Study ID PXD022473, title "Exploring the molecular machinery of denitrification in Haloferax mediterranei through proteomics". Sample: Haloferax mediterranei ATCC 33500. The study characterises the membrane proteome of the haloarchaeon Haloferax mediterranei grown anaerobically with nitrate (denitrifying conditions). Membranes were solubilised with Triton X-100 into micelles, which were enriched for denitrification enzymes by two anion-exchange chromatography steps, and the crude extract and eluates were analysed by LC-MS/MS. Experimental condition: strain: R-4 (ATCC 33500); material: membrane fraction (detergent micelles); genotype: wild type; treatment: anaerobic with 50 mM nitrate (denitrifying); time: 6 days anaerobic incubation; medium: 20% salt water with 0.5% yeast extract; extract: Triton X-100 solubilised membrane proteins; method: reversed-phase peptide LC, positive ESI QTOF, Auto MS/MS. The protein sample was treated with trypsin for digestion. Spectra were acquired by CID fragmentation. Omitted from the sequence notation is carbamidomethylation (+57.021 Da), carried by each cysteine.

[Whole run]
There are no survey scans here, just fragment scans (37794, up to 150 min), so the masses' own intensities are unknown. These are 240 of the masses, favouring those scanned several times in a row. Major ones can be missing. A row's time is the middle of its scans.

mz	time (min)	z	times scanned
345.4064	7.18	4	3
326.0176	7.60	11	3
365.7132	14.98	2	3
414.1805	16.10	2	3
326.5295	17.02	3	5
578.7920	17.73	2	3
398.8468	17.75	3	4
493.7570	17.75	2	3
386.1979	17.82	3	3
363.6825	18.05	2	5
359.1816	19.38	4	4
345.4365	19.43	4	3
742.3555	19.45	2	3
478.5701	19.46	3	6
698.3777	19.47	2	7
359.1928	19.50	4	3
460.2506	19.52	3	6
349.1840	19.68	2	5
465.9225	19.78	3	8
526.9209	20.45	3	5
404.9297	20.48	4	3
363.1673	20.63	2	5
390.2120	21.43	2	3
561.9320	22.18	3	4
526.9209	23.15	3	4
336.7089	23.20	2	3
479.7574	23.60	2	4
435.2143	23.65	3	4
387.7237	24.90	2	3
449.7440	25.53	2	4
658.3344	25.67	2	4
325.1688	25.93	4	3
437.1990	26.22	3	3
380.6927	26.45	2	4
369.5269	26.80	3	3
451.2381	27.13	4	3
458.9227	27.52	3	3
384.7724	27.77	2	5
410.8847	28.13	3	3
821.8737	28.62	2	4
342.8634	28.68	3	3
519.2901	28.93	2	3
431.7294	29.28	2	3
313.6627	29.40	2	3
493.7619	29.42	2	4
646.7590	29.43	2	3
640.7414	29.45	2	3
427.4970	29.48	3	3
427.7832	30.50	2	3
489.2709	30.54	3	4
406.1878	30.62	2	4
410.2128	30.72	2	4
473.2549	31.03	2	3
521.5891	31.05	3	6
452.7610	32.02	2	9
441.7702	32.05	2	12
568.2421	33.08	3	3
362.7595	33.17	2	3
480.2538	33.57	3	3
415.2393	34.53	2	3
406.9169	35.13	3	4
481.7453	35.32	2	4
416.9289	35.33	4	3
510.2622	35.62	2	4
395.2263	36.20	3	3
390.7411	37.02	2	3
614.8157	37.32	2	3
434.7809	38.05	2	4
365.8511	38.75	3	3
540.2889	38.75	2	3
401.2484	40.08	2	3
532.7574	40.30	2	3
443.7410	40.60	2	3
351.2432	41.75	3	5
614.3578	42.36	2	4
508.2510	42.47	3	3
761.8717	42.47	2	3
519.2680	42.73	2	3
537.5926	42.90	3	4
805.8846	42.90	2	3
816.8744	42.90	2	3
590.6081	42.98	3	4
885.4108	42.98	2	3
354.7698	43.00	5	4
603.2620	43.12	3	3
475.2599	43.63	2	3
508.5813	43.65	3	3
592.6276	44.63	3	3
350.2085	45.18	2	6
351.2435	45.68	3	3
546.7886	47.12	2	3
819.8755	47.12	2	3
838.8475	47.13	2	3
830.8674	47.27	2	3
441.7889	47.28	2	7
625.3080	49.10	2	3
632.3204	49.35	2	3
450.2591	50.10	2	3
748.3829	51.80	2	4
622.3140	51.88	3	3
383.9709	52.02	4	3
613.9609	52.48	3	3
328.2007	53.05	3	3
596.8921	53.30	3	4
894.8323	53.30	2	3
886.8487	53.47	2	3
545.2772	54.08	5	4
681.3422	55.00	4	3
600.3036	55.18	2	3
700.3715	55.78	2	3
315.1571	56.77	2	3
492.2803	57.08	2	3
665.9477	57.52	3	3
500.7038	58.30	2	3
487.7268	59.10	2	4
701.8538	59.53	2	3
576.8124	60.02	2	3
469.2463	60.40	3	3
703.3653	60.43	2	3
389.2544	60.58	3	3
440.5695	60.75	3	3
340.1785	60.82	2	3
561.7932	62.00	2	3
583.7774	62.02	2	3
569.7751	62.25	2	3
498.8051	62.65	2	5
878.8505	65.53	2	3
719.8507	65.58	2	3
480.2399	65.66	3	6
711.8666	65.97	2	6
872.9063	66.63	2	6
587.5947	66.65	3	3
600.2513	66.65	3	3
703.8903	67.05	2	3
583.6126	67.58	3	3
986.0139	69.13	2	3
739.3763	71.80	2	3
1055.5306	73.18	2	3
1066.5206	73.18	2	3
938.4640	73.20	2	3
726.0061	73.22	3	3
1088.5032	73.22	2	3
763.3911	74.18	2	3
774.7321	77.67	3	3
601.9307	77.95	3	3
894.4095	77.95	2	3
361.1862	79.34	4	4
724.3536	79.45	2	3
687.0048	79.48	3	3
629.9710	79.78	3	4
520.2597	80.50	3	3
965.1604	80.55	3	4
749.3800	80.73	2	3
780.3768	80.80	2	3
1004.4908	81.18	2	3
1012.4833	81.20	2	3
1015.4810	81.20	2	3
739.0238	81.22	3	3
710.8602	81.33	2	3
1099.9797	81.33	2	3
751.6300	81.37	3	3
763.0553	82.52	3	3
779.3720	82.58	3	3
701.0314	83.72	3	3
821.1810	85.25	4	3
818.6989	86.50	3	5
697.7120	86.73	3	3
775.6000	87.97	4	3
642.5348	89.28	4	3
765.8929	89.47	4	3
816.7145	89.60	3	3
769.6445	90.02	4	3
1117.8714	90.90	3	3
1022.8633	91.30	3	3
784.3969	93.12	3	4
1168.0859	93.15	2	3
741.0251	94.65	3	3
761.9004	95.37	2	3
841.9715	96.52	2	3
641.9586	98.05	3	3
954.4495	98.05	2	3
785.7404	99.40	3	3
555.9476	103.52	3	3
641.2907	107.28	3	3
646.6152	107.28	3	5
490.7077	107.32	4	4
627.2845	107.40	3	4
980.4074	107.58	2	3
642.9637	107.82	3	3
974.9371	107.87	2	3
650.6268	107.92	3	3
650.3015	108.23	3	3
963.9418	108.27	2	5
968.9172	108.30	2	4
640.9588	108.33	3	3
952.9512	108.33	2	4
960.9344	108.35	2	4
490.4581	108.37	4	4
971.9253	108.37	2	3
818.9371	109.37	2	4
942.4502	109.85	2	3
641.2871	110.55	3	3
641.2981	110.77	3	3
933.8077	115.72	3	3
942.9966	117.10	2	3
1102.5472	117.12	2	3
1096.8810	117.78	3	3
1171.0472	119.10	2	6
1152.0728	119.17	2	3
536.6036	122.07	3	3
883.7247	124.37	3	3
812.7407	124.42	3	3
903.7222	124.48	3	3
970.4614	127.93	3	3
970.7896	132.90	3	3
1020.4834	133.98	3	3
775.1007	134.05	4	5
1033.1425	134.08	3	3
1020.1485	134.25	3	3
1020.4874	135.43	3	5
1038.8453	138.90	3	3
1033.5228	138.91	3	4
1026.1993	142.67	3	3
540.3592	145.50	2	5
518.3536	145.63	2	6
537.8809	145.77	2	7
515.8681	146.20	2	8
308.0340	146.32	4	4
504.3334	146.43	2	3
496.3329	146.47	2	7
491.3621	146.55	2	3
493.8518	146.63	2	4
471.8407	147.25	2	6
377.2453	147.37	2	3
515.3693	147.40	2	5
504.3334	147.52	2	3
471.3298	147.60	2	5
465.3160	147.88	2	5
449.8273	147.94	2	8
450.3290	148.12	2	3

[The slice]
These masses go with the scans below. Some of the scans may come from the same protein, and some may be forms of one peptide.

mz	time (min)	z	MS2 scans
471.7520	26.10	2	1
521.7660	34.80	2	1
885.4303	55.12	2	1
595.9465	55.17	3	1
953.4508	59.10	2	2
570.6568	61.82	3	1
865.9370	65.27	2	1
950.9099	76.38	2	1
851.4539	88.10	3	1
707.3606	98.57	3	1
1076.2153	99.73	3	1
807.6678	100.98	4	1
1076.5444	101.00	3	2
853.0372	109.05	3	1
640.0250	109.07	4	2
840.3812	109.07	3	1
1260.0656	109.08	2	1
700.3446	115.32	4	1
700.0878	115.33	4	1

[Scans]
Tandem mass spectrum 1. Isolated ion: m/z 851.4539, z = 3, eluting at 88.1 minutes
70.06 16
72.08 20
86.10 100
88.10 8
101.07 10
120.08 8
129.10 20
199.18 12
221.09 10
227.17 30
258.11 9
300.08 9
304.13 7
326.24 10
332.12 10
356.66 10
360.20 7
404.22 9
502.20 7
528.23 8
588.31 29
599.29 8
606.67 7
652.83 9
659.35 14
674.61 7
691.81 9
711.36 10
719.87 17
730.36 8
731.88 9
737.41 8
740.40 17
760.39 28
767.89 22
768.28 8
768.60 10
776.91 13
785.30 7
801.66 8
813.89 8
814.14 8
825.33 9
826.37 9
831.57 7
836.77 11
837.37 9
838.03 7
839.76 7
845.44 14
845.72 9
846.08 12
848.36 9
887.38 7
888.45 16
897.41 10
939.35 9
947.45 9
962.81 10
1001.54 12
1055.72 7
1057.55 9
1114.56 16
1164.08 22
Ranking:
1. ILVNGEQVKPTWDAIQTAVENAR (prob. 90%)
Protein: DsbA family protein (dsbG, I3R405)
Explained peaks: 70.06 imm. P | 72.08 imm. V | 86.10 imm. L/I | 101.07 imm. Q | 199.18 a2 | 227.17 b2 | 258.11 int. EQ | 326.24 b3 | 360.20 y3 | 588.31 y5 | 659.35 y6 | 731.88 b13-H2O++ | 760.39 y7 | 767.89 b14-NH3++ | 845.44 precursor-H2O+++ | 888.45 y8 | 1001.54 y9

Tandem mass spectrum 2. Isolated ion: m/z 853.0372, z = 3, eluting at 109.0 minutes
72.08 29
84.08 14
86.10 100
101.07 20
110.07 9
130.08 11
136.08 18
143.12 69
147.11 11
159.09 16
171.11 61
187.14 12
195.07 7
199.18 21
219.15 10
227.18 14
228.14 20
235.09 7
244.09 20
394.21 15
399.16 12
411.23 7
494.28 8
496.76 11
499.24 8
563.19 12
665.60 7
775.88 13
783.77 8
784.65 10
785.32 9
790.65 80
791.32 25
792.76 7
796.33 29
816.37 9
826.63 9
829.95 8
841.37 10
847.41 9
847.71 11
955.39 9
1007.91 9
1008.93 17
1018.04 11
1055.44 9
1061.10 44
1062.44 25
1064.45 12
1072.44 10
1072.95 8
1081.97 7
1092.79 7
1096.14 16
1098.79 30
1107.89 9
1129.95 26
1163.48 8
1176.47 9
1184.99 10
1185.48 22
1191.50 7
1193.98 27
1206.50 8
Ranking:
1. AVQDETDDETFFEFAHTLFEK plus a potassium ion in place of a proton (+37.956 Da), site not determined (prob. 40%)
Protein: DsbA family protein (dsbG, I3R405), if the peptide is right
Explained peaks: 72.08 imm. V | 84.08 imm. K-NH3 | 86.10 imm. L/I | 101.07 imm. Q | 110.07 imm. H | 130.08 y1-NH3 | 143.12 a2 | 147.11 y1 | 171.11 b2 | 496.76 y8++ | 1007.91 y16++ | 1072.44 y17++ | 1129.95 y18++ | 1184.99 y19-H2O++ | 1185.48 y19-NH3++ | 1193.98 y19++

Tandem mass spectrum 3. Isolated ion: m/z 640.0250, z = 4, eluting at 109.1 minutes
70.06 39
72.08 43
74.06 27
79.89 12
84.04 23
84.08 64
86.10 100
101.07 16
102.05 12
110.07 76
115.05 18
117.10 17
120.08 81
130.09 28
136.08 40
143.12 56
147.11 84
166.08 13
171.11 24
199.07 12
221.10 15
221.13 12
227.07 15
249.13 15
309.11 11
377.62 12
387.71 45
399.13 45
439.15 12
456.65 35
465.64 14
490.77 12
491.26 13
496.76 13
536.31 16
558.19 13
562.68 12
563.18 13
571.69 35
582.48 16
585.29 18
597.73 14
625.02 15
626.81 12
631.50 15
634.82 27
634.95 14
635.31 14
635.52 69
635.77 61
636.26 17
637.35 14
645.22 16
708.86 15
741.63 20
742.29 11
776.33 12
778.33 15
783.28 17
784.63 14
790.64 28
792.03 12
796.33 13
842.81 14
Ranking:
1. AVQDETDDETFFEFAHTLFEK and a calcium ion in place of two protons (+37.947 Da), position not fixed by the fragments (prob. 40%)
Protein: DsbA family protein (dsbG, I3R405), if the peptide is right
Explained peaks: 72.08 imm. V | 74.06 y1++ | 84.04 imm. E-H2O | 84.08 imm. K-NH3 | 86.10 imm. L/I | 101.07 imm. Q | 110.07 imm. H | 120.08 imm. F | 130.09 y1-NH3 | 143.12 a2 | 147.11 y1 | 171.11 b2 | 221.13 int. TF-CO | 249.13 int. TF | 387.71 y6++ | 496.76 y8++ | 536.31 y4 | 563.18 b5-H2O | 634.82 y10++ | 635.52 precursor-H2O++++ | 635.77 precursor-NH3++++ | 637.35 y5 | 796.33 y19+++

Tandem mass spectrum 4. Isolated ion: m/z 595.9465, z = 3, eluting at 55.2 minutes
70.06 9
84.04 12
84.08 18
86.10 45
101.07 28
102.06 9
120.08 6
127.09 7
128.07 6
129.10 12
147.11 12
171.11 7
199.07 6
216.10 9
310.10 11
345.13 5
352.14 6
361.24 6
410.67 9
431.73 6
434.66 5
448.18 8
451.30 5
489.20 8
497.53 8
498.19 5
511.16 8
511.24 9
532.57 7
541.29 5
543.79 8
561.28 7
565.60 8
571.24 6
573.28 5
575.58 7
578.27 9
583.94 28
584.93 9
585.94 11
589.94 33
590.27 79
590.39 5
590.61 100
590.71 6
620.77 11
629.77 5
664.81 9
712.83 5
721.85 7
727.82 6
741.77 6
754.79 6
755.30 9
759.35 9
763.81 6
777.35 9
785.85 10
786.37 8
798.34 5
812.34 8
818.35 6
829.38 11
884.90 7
Ranking: none found

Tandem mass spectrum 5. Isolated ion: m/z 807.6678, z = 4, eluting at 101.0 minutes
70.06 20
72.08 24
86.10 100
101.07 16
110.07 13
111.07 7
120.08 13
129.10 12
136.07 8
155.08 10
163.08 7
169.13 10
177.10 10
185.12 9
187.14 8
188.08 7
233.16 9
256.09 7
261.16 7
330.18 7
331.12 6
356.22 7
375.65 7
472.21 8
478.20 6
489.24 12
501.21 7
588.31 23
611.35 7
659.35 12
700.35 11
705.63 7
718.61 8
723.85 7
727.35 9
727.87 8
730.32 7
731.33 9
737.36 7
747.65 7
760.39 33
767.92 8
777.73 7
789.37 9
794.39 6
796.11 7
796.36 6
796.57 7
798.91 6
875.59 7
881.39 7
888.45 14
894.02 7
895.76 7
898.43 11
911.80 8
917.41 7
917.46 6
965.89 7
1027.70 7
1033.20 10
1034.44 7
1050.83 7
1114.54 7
Ranking:
1. GFN(deam)GTPTILVNGEQVKPTWDAIQTAVENAR (prob. 40%)
2. GFNGTPTILVN(deam)GEQVKPTWDAIQTAVENAR (prob. 10%)
Too few site-determining ions to place the modification firmly.
Protein: DsbA family protein (dsbG, I3R405), if the peptide is right
Explained peaks (top candidate): 70.06 imm. P | 72.08 imm. V | 86.10 imm. L/I | 101.07 imm. Q | 120.08 imm. F | 177.10 a2 | 330.18 y6++ | 472.21 y4-NH3 | 478.20 b5 | 489.24 y4 | 588.31 y5 | 659.35 y6 | 760.39 y7 | 789.37 b8 | 888.45 y8

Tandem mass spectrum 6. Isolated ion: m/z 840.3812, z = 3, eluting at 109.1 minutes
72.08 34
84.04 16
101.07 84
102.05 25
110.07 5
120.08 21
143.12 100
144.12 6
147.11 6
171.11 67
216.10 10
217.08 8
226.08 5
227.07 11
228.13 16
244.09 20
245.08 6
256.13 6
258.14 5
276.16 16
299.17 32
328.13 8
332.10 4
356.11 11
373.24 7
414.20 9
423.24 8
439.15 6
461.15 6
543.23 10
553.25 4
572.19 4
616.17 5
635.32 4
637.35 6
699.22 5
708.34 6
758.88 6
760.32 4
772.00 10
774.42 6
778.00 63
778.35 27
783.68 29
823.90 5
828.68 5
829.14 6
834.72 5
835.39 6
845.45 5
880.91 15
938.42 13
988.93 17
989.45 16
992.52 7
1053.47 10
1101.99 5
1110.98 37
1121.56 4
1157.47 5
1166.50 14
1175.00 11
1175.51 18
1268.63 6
Ranking:
1. AVQDETDDETFFEFAHTLFEK (prob. 99%)
Protein: DsbA family protein (dsbG, I3R405)
Explained peaks: 72.08 imm. V | 101.07 imm. Q | 102.05 imm. E | 110.07 imm. H | 120.08 imm. F | 143.12 a2 | 147.11 y1 | 171.11 b2 | 217.08 int. TD | 228.13 int. VQ | 244.09 int. QD | 258.14 y2-H2O | 276.16 y2 | 299.17 b3 | 414.20 b4 | 423.24 y7++ | 461.15 int. DETD | 543.23 b5 | 637.35 y5 | 708.34 y11++ | 758.88 y12++ | 774.42 y6 | 783.68 y19+++ | 845.45 y7 | 880.91 y14++ | 938.42 y15++ | 992.52 y8 | 1053.47 y17++ | 1101.99 y18-H2O++ | 1110.98 y18++ | 1121.56 y9 | 1166.50 y19-NH3++ | 1175.00 y19++ | 1175.51 y19++ M+1 | 1268.63 y10

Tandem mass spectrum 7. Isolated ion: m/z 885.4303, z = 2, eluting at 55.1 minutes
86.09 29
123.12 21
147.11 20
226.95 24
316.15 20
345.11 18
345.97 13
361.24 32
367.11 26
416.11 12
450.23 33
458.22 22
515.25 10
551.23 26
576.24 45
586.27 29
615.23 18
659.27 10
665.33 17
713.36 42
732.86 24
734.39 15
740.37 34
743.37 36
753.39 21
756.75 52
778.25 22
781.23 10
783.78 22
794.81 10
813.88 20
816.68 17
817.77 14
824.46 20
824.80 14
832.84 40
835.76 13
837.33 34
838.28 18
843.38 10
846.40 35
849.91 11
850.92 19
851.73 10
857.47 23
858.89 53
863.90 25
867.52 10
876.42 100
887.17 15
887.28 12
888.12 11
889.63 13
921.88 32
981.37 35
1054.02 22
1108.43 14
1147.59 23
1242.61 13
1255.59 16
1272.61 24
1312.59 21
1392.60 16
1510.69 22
Ranking:
1. LAACVNRVSCDSVYR (prob. 35%)
Explained peaks: 86.09 imm. L/I | 876.42 precursor-H2O++ | 1255.59 y10

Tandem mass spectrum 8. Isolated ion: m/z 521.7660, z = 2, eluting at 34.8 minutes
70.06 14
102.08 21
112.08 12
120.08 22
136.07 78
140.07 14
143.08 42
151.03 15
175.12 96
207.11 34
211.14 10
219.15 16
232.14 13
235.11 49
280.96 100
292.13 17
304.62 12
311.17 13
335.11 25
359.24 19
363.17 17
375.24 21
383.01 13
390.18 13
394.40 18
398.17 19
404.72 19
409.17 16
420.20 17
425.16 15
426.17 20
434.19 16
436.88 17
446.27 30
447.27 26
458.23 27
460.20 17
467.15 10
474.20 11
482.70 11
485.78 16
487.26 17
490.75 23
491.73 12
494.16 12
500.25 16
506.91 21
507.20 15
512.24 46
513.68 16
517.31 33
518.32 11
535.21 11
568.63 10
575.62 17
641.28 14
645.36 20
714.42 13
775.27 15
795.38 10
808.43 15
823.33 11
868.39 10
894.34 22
Ranking:
1. YAYQAASLR (prob. 90%)
Protein: Probable thymidylate kinase (tmk, I3R6U2)
Explained peaks: 136.07 imm. Y | 175.12 y1 | 207.11 a2 | 235.11 b2 | 363.17 int. AYQ | 375.24 y3 | 398.17 b3 | 404.72 y7++ | 446.27 y4 | 517.31 y5 | 645.36 y6 | 808.43 y7

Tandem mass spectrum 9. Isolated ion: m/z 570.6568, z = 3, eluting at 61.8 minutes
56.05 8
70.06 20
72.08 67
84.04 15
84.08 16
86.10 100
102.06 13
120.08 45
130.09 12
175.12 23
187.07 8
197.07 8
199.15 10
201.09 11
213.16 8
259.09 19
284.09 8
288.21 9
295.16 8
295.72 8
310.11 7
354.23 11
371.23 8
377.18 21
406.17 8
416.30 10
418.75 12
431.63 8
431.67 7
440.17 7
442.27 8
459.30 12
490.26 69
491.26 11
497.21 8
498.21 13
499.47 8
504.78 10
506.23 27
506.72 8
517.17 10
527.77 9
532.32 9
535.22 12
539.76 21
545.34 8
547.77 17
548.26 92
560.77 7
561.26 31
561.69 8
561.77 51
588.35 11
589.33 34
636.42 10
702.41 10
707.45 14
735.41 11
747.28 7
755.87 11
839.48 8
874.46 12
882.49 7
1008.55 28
Ranking:
1. VVRPALAEGDLVISDR (prob. 99%)
Protein: Probable thymidylate kinase (tmk, I3R6U2)
Explained peaks: 70.06 imm. P | 72.08 imm. V | 86.10 imm. L/I | 102.06 imm. E | 175.12 y1 | 187.07 int. EG | 199.15 b2 | 201.09 int. AE | 213.16 int. LV | 295.16 y5++ | 354.23 b7++ | 377.18 y3 | 418.75 b8++ | 490.26 y4 | 504.78 b10++ | 589.33 y5 | 636.42 b6 | 702.41 y6 | 707.45 b7 | 874.46 y8 | 1008.55 b10

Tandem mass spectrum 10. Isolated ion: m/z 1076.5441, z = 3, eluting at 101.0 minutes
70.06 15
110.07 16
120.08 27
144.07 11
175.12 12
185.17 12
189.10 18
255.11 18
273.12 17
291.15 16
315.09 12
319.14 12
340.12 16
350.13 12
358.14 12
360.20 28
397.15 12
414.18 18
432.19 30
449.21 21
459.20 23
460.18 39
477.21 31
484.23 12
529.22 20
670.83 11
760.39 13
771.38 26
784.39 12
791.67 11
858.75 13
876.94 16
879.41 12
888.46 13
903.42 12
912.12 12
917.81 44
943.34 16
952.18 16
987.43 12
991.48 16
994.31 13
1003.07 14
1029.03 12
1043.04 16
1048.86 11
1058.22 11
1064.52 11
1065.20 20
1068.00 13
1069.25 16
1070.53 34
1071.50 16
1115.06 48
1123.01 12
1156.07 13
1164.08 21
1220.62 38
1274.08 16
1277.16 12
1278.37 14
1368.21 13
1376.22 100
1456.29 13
Relative to scan 1, the neutral mass is about 675.27 Da heavier. Shared peaks include that scan's y3, y7 and y8.
Ranking:
1. GFNGTPTILVN(deam)GEQVKPTWDAIQTAVENAR (prob. 65%)
2. GFNGTPTILVNGEQ(deam)VKPTWDAIQTAVENAR (prob. 20%)
Too few site-determining ions to place the modification firmly.
Protein: DsbA family protein (dsbG, I3R405)
Explained peaks (top candidate): 70.06 imm. P | 120.08 imm. F | 175.12 y1 | 273.12 int. NGT | 291.15 a3 | 319.14 b3 | 358.14 b4-H2O | 360.20 y3 | 449.21 a5 | 459.20 b5-H2O | 460.18 b5-NH3 | 477.21 b5 | 760.39 y7 | 771.38 b8-NH3 | 888.46 y8 | 1070.53 precursor-H2O+++ | 1164.08 y21++ | 1220.62 y22++ | 1277.16 y23++ | 1376.22 y25++

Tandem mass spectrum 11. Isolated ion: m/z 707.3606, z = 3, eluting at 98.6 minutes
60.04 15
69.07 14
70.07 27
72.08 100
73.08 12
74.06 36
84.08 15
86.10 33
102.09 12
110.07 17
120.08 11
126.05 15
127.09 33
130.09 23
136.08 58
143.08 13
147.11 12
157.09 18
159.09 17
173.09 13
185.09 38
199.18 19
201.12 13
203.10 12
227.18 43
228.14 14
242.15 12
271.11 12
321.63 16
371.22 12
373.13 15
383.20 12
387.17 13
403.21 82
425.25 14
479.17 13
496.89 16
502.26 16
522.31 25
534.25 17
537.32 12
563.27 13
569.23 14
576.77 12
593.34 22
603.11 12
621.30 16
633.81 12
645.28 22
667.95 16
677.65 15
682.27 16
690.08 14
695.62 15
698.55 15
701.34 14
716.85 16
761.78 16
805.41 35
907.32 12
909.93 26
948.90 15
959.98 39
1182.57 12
Ranking:
1. TTVWEALHDVYPDAVFTR (prob. 90%)
Protein: Probable thymidylate kinase (tmk, I3R6U2)
Explained peaks: 70.07 imm. P | 72.08 imm. V | 73.08 imm. V M+1 | 74.06 a1 | 86.10 imm. L/I | 110.07 imm. H | 120.08 imm. F | 136.08 imm. Y | 159.09 imm. W | 185.09 b2-H2O | 201.12 int. TV | 203.10 b2 | 387.17 int. WEA | 403.21 y7++ | 522.31 y4 | 593.34 y5 | 701.34 precursor-H2O+++ | 716.85 y12++ | 805.41 y7 | 909.93 y15++ | 1182.57 y10

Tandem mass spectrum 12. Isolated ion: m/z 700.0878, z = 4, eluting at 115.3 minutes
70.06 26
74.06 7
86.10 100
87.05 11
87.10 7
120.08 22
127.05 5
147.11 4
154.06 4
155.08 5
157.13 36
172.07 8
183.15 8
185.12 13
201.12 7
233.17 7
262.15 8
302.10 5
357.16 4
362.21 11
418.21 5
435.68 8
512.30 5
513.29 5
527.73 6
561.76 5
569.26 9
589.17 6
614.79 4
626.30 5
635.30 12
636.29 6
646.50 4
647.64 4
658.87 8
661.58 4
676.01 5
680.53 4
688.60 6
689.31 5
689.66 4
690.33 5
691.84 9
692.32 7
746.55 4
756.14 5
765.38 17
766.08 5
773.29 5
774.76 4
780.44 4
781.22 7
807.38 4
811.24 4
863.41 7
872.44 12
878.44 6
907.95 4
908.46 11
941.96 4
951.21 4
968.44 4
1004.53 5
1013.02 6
Ranking:
1. AIGDDDADPLATLFLFTADHADHLSR (prob. 90%)
Protein: Probable thymidylate kinase (tmk, I3R6U2)
Explained peaks: 70.06 imm. P | 74.06 imm. T | 86.10 imm. L/I | 120.08 imm. F | 157.13 a2 | 185.12 b2 | 262.15 y2 | 302.10 int. DDA | 362.21 int. TLF | 418.21 y7++ | 512.30 y4 | 561.76 y10++ | 626.30 y11-H2O++ | 635.30 y11++ | 691.84 y12++ | 765.38 y13++ | 773.29 b8 | 872.44 y15++ | 907.95 y16++ | 1004.53 y18-NH3++ | 1013.02 y18++

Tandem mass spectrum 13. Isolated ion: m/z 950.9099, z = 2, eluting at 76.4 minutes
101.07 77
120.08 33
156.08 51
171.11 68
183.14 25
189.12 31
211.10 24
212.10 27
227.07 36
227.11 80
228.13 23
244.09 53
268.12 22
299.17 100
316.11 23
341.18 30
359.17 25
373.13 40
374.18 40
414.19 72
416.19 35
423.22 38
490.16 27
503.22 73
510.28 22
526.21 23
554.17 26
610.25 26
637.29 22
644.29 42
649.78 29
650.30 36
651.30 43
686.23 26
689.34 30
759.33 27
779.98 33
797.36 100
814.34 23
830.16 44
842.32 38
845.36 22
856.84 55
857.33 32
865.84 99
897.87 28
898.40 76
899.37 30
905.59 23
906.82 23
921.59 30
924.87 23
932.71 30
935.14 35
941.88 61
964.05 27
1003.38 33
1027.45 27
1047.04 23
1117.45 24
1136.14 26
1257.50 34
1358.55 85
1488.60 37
Compared with scan 6, this peptide measures about 618.32 Da lighter. The peaks in common include scan 6's b2, b3 and b4. Moved by the same mass, divided by the ion's charge: that scan's y10 to 650.30 (y5 here), y19++ to 865.84 (y14++ here).
Ranking:
1. AVQDETDDETFFEFAH (prob. 90%)
Protein: DsbA family protein (dsbG, I3R405)
Explained peaks: 101.07 imm. Q | 120.08 imm. F | 156.08 y1 | 171.11 b2 | 227.11 y2 | 228.13 int. VQ | 244.09 int. QD | 299.17 b3 | 373.13 int. QDE | 374.18 y3 | 414.19 b4 | 503.22 y4 | 526.21 b5-NH3 | 644.29 b6 | 650.30 y5 | 759.33 b7 | 797.36 y6 | 856.84 y14-H2O++ | 857.33 b8-NH3 | 865.84 y14++ | 898.40 y7 | 941.88 precursor-H2O++ | 1003.38 b9 | 1027.45 y8 | 1257.50 y10 | 1358.55 y11

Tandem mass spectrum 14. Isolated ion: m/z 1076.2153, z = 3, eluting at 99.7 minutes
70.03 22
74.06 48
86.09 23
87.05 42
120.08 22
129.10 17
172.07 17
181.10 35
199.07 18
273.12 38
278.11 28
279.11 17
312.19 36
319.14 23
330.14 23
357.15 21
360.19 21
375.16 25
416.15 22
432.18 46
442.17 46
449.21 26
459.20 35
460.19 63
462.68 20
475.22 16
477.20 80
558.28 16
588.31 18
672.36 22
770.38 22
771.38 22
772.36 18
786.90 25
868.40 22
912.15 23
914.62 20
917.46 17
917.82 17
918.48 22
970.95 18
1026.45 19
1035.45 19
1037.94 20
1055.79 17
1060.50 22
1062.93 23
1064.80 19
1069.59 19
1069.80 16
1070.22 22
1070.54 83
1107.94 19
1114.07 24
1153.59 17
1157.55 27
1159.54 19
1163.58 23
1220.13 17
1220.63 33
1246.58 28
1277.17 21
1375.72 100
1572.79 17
Ranking:
1. GFNGTPTILVNGEQVKPTWDAIQTAVENAR (prob. 60%)
Protein: DsbA family protein (dsbG, I3R405), if the peptide is right
Explained peaks: 74.06 imm. T | 86.09 imm. L/I | 87.05 imm. N | 120.08 imm. F | 273.12 int. NGT | 319.14 b3 | 449.21 a5 | 459.20 b5-H2O | 460.19 b5-NH3 | 477.20 b5 | 588.31 y5 | 770.38 b8-H2O | 918.48 b18-H2O++ | 1070.22 precursor-H2O+++ | 1070.54 precursor-NH3+++ | 1114.07 y20++ | 1153.59 b12-H2O | 1163.58 y21++ | 1220.13 y22++ | 1220.63 y22++ M+1 | 1375.72 y25++

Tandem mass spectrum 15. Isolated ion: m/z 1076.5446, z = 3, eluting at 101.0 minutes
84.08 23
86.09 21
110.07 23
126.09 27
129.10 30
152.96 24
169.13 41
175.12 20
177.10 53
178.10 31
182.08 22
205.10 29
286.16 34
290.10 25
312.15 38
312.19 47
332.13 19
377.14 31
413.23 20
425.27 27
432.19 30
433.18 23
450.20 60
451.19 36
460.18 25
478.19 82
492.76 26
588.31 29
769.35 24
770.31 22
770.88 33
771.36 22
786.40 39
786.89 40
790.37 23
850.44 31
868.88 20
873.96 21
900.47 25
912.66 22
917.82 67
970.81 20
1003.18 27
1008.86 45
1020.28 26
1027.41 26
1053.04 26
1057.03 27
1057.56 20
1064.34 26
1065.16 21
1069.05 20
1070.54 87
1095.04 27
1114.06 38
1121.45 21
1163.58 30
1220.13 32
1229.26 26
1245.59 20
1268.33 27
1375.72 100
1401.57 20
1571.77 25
Ranking:
1. GFN(deam)GTPTILVNGEQVKPTWDAIQTAVENAR (prob. 85%)
Protein: DsbA family protein (dsbG, I3R405)
Explained peaks: 86.09 imm. L/I | 175.12 y1 | 177.10 a2 | 205.10 b2 | 312.19 int. PTI | 377.14 b4 | 450.20 a5 | 460.18 b5-H2O | 478.19 b5 | 492.76 y9-NH3++ | 588.31 y5 | 771.36 b8-H2O | 786.40 y14++ | 850.44 y15++ | 1057.03 y19++ | 1070.54 precursor-H2O+++ | 1114.06 b21++ | 1163.58 y21++ | 1220.13 y22++ | 1375.72 y25++ | 1571.77 y14

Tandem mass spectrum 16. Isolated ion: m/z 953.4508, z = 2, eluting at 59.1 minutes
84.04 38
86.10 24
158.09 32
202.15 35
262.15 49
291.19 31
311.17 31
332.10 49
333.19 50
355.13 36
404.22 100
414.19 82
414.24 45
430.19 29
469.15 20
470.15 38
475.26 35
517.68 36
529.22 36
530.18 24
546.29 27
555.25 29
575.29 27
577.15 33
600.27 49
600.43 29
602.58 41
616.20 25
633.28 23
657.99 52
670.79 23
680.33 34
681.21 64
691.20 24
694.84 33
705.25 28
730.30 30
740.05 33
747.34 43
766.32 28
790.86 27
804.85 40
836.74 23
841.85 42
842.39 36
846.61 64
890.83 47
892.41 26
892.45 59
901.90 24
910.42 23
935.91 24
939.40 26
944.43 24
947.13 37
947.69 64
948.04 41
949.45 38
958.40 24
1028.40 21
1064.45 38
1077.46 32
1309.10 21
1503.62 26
Ranking:
1. DLANDAELDGCSVAAAASR (prob. 90%)
Protein: DsbA family protein (dsbG, I3R405)
Explained peaks: 84.04 imm. E-H2O | 86.10 imm. L/I | 262.15 y2 | 333.19 y3 | 404.22 y4 | 414.19 b4 | 475.26 y5 | 529.22 b5 | 546.29 y6 | 600.27 b6 | 680.33 y14-H2O++ | 842.39 b8 | 939.40 b9-H2O | 944.43 precursor-H2O++ | 949.45 y10

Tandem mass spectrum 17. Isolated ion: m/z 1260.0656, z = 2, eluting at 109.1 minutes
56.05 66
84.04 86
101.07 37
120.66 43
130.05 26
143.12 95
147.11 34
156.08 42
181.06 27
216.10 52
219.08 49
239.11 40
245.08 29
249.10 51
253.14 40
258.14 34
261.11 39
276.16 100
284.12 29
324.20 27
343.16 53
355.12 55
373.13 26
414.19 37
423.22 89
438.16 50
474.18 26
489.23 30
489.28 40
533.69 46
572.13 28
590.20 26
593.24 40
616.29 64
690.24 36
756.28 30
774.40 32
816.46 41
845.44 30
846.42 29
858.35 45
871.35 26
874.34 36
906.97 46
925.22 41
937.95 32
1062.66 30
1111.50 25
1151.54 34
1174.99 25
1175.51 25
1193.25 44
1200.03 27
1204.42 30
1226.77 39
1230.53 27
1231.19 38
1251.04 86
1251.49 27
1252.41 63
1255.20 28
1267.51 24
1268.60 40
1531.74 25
Same neutral mass as scan 6, in a different charge state and at about the same time. Recurring here: that scan's b4, y1, y2, y6, y7 and y19++.
Ranking:
1. AVQDETDDETFFEFAHTLFEK (prob. 90%)
Protein: DsbA family protein (dsbG, I3R405)
Explained peaks: 84.04 imm. E-H2O | 101.07 imm. Q | 143.12 a2 | 147.11 y1 | 258.14 y2-H2O | 276.16 y2 | 343.16 int. VQD | 414.19 b4 | 423.22 y3 | 474.18 int. QDET | 774.40 y6 | 845.44 y7 | 874.34 b8 | 1174.99 y19++ | 1251.04 precursor-H2O++ | 1251.49 b11 | 1268.60 y10

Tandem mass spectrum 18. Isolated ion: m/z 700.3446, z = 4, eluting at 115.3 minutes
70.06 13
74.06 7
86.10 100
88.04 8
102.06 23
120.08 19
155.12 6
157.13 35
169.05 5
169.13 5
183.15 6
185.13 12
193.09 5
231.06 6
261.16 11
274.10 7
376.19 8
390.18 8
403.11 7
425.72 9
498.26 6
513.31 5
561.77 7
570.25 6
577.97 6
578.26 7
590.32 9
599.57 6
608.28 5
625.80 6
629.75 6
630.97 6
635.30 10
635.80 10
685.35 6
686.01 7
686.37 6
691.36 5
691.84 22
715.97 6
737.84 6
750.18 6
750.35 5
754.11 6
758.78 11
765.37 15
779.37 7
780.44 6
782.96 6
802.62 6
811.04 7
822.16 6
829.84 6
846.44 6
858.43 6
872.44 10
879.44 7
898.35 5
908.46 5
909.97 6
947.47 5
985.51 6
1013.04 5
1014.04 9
Ranking:
1. AIGDDDADPLATLFLFTADHADHLSR selected as M+1 (prob. 90%)
Protein: Probable thymidylate kinase (tmk, I3R6U2)
Explained peaks: 70.06 imm. P | 74.06 imm. T | 86.10 imm. L/I | 88.04 imm. D | 120.08 imm. F | 157.13 a2 | 185.13 b2 | 261.16 int. LF | 403.11 int. GDDD | 561.77 y10++ | 635.30 y11++ | 635.80 y11++ M+1 | 691.84 y12++ | 765.37 y13++ | 872.44 y15++ | 1013.04 y18++

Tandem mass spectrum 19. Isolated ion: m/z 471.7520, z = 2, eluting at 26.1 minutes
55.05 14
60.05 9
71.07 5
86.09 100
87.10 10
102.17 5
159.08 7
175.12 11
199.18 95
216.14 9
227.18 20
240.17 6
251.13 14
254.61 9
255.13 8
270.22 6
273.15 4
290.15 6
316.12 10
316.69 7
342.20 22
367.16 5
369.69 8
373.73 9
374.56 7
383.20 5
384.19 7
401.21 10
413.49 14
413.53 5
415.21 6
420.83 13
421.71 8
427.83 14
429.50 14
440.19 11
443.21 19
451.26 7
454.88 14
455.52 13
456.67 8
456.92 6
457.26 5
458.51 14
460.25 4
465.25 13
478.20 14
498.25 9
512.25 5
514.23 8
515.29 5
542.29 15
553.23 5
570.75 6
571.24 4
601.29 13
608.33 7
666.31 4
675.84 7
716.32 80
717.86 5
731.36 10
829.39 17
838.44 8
Ranking:
1. LIDAEPER (prob. 98%)
Protein: Probable thymidylate kinase (tmk, I3R6U2)
Explained peaks: 86.09 imm. L/I | 175.12 y1 | 199.18 a2 | 227.18 b2 | 316.12 int. DAE | 342.20 b3 | 383.20 y3-H2O | 384.19 y3-NH3 | 401.21 y3 | 512.25 y4-H2O | 542.29 b5 | 601.29 y5 | 716.32 y6 | 829.39 y7

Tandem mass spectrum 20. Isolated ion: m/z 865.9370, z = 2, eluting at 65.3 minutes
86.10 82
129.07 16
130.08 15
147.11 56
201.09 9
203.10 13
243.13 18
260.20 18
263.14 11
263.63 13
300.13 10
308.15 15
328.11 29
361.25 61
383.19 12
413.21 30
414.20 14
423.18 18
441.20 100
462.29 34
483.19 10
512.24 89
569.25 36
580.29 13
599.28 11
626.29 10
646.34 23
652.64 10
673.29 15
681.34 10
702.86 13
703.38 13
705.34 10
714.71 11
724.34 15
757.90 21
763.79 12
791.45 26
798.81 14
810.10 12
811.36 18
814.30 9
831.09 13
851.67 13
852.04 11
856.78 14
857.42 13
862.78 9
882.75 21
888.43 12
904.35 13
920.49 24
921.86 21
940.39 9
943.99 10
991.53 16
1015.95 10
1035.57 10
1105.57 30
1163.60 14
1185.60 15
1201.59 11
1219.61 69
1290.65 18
Ranking:
1. (pyro)-QSELAGGNAEESLTTLK (prob. 90%)
Protein: DsbA family protein (dsbG, I3R405)
Explained peaks: 86.10 imm. L/I | 129.07 int. AG | 147.11 y1 | 243.13 int. EL | 260.20 y2 | 300.13 int. AGGN | 328.11 b3 | 361.25 y3 | 441.20 b4 | 462.29 y4 | 512.24 b5 | 569.25 b6 | 626.29 b7 | 757.90 y15-H2O++ | 791.45 y7 | 811.36 b9 | 857.42 precursor-NH3++ | 920.49 y8 | 940.39 b10 | 991.53 y9 | 1105.57 y10 | 1201.59 y12-H2O | 1219.61 y12 | 1290.65 y13

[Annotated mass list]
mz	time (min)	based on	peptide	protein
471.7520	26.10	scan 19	LIDAEPER	tmk
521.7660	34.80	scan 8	YAYQAASLR	tmk
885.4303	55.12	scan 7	LAACVNRVSCDSVYR (only a guess)	-
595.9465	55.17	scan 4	unlabelled	-
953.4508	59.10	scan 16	DLANDAELDGCSVAAAASR	dsbG
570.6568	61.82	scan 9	VVRPALAEGDLVISDR	tmk
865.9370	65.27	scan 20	(pyro)-QSELAGGNAEESLTTLK	dsbG
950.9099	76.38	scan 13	AVQDETDDETFFEFAH	dsbG
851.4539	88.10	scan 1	ILVNGEQVKPTWDAIQTAVENAR	dsbG
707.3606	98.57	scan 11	TTVWEALHDVYPDAVFTR	tmk
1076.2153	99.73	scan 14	GFNGTPTILVNGEQVKPTWDAIQTAVENAR (uncertain)	dsbG, if the peptide is right
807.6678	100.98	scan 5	GFN(deam)GTPTILVNGEQVKPTWDAIQTAVENAR (only a guess)	dsbG, if the peptide is right
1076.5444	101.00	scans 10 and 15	GFN(deam)GTPTILVNGEQVKPTWDAIQTAVENAR	dsbG
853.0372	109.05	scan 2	AVQDETDDETFFEFAHTLFEK plus a potassium ion in place of a proton (+37.956 Da), site not determined (only a guess)	dsbG, if the peptide is right
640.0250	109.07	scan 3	AVQDETDDETFFEFAHTLFEK plus a calcium ion in place of two protons (+37.947 Da), site not determined (only a guess)	dsbG, if the peptide is right
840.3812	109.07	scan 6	AVQDETDDETFFEFAHTLFEK	dsbG
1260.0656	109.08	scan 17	AVQDETDDETFFEFAHTLFEK	dsbG
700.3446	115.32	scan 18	AIGDDDADPLATLFLFTADHADHLSR selected as M+1	tmk
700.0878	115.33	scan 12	AIGDDDADPLATLFLFTADHADHLSR	tmk

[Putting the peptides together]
- Scans 1, 6, 10, 13, 15, 16, 17 and 20: 6 peptides of DsbA family protein (dsbG, I3R405). These scans cover residues 135-191 and 210-239 of its 239 residues. Scans 2, 3, 5 and 14 may belong here too.
- Scans 8, 9, 11, 12, 18 and 19: 5 peptides of Probable thymidylate kinase (tmk, I3R6U2). These scans cover residues 14-31, 46-87, 93-101 and 162-169 of its 197 residues.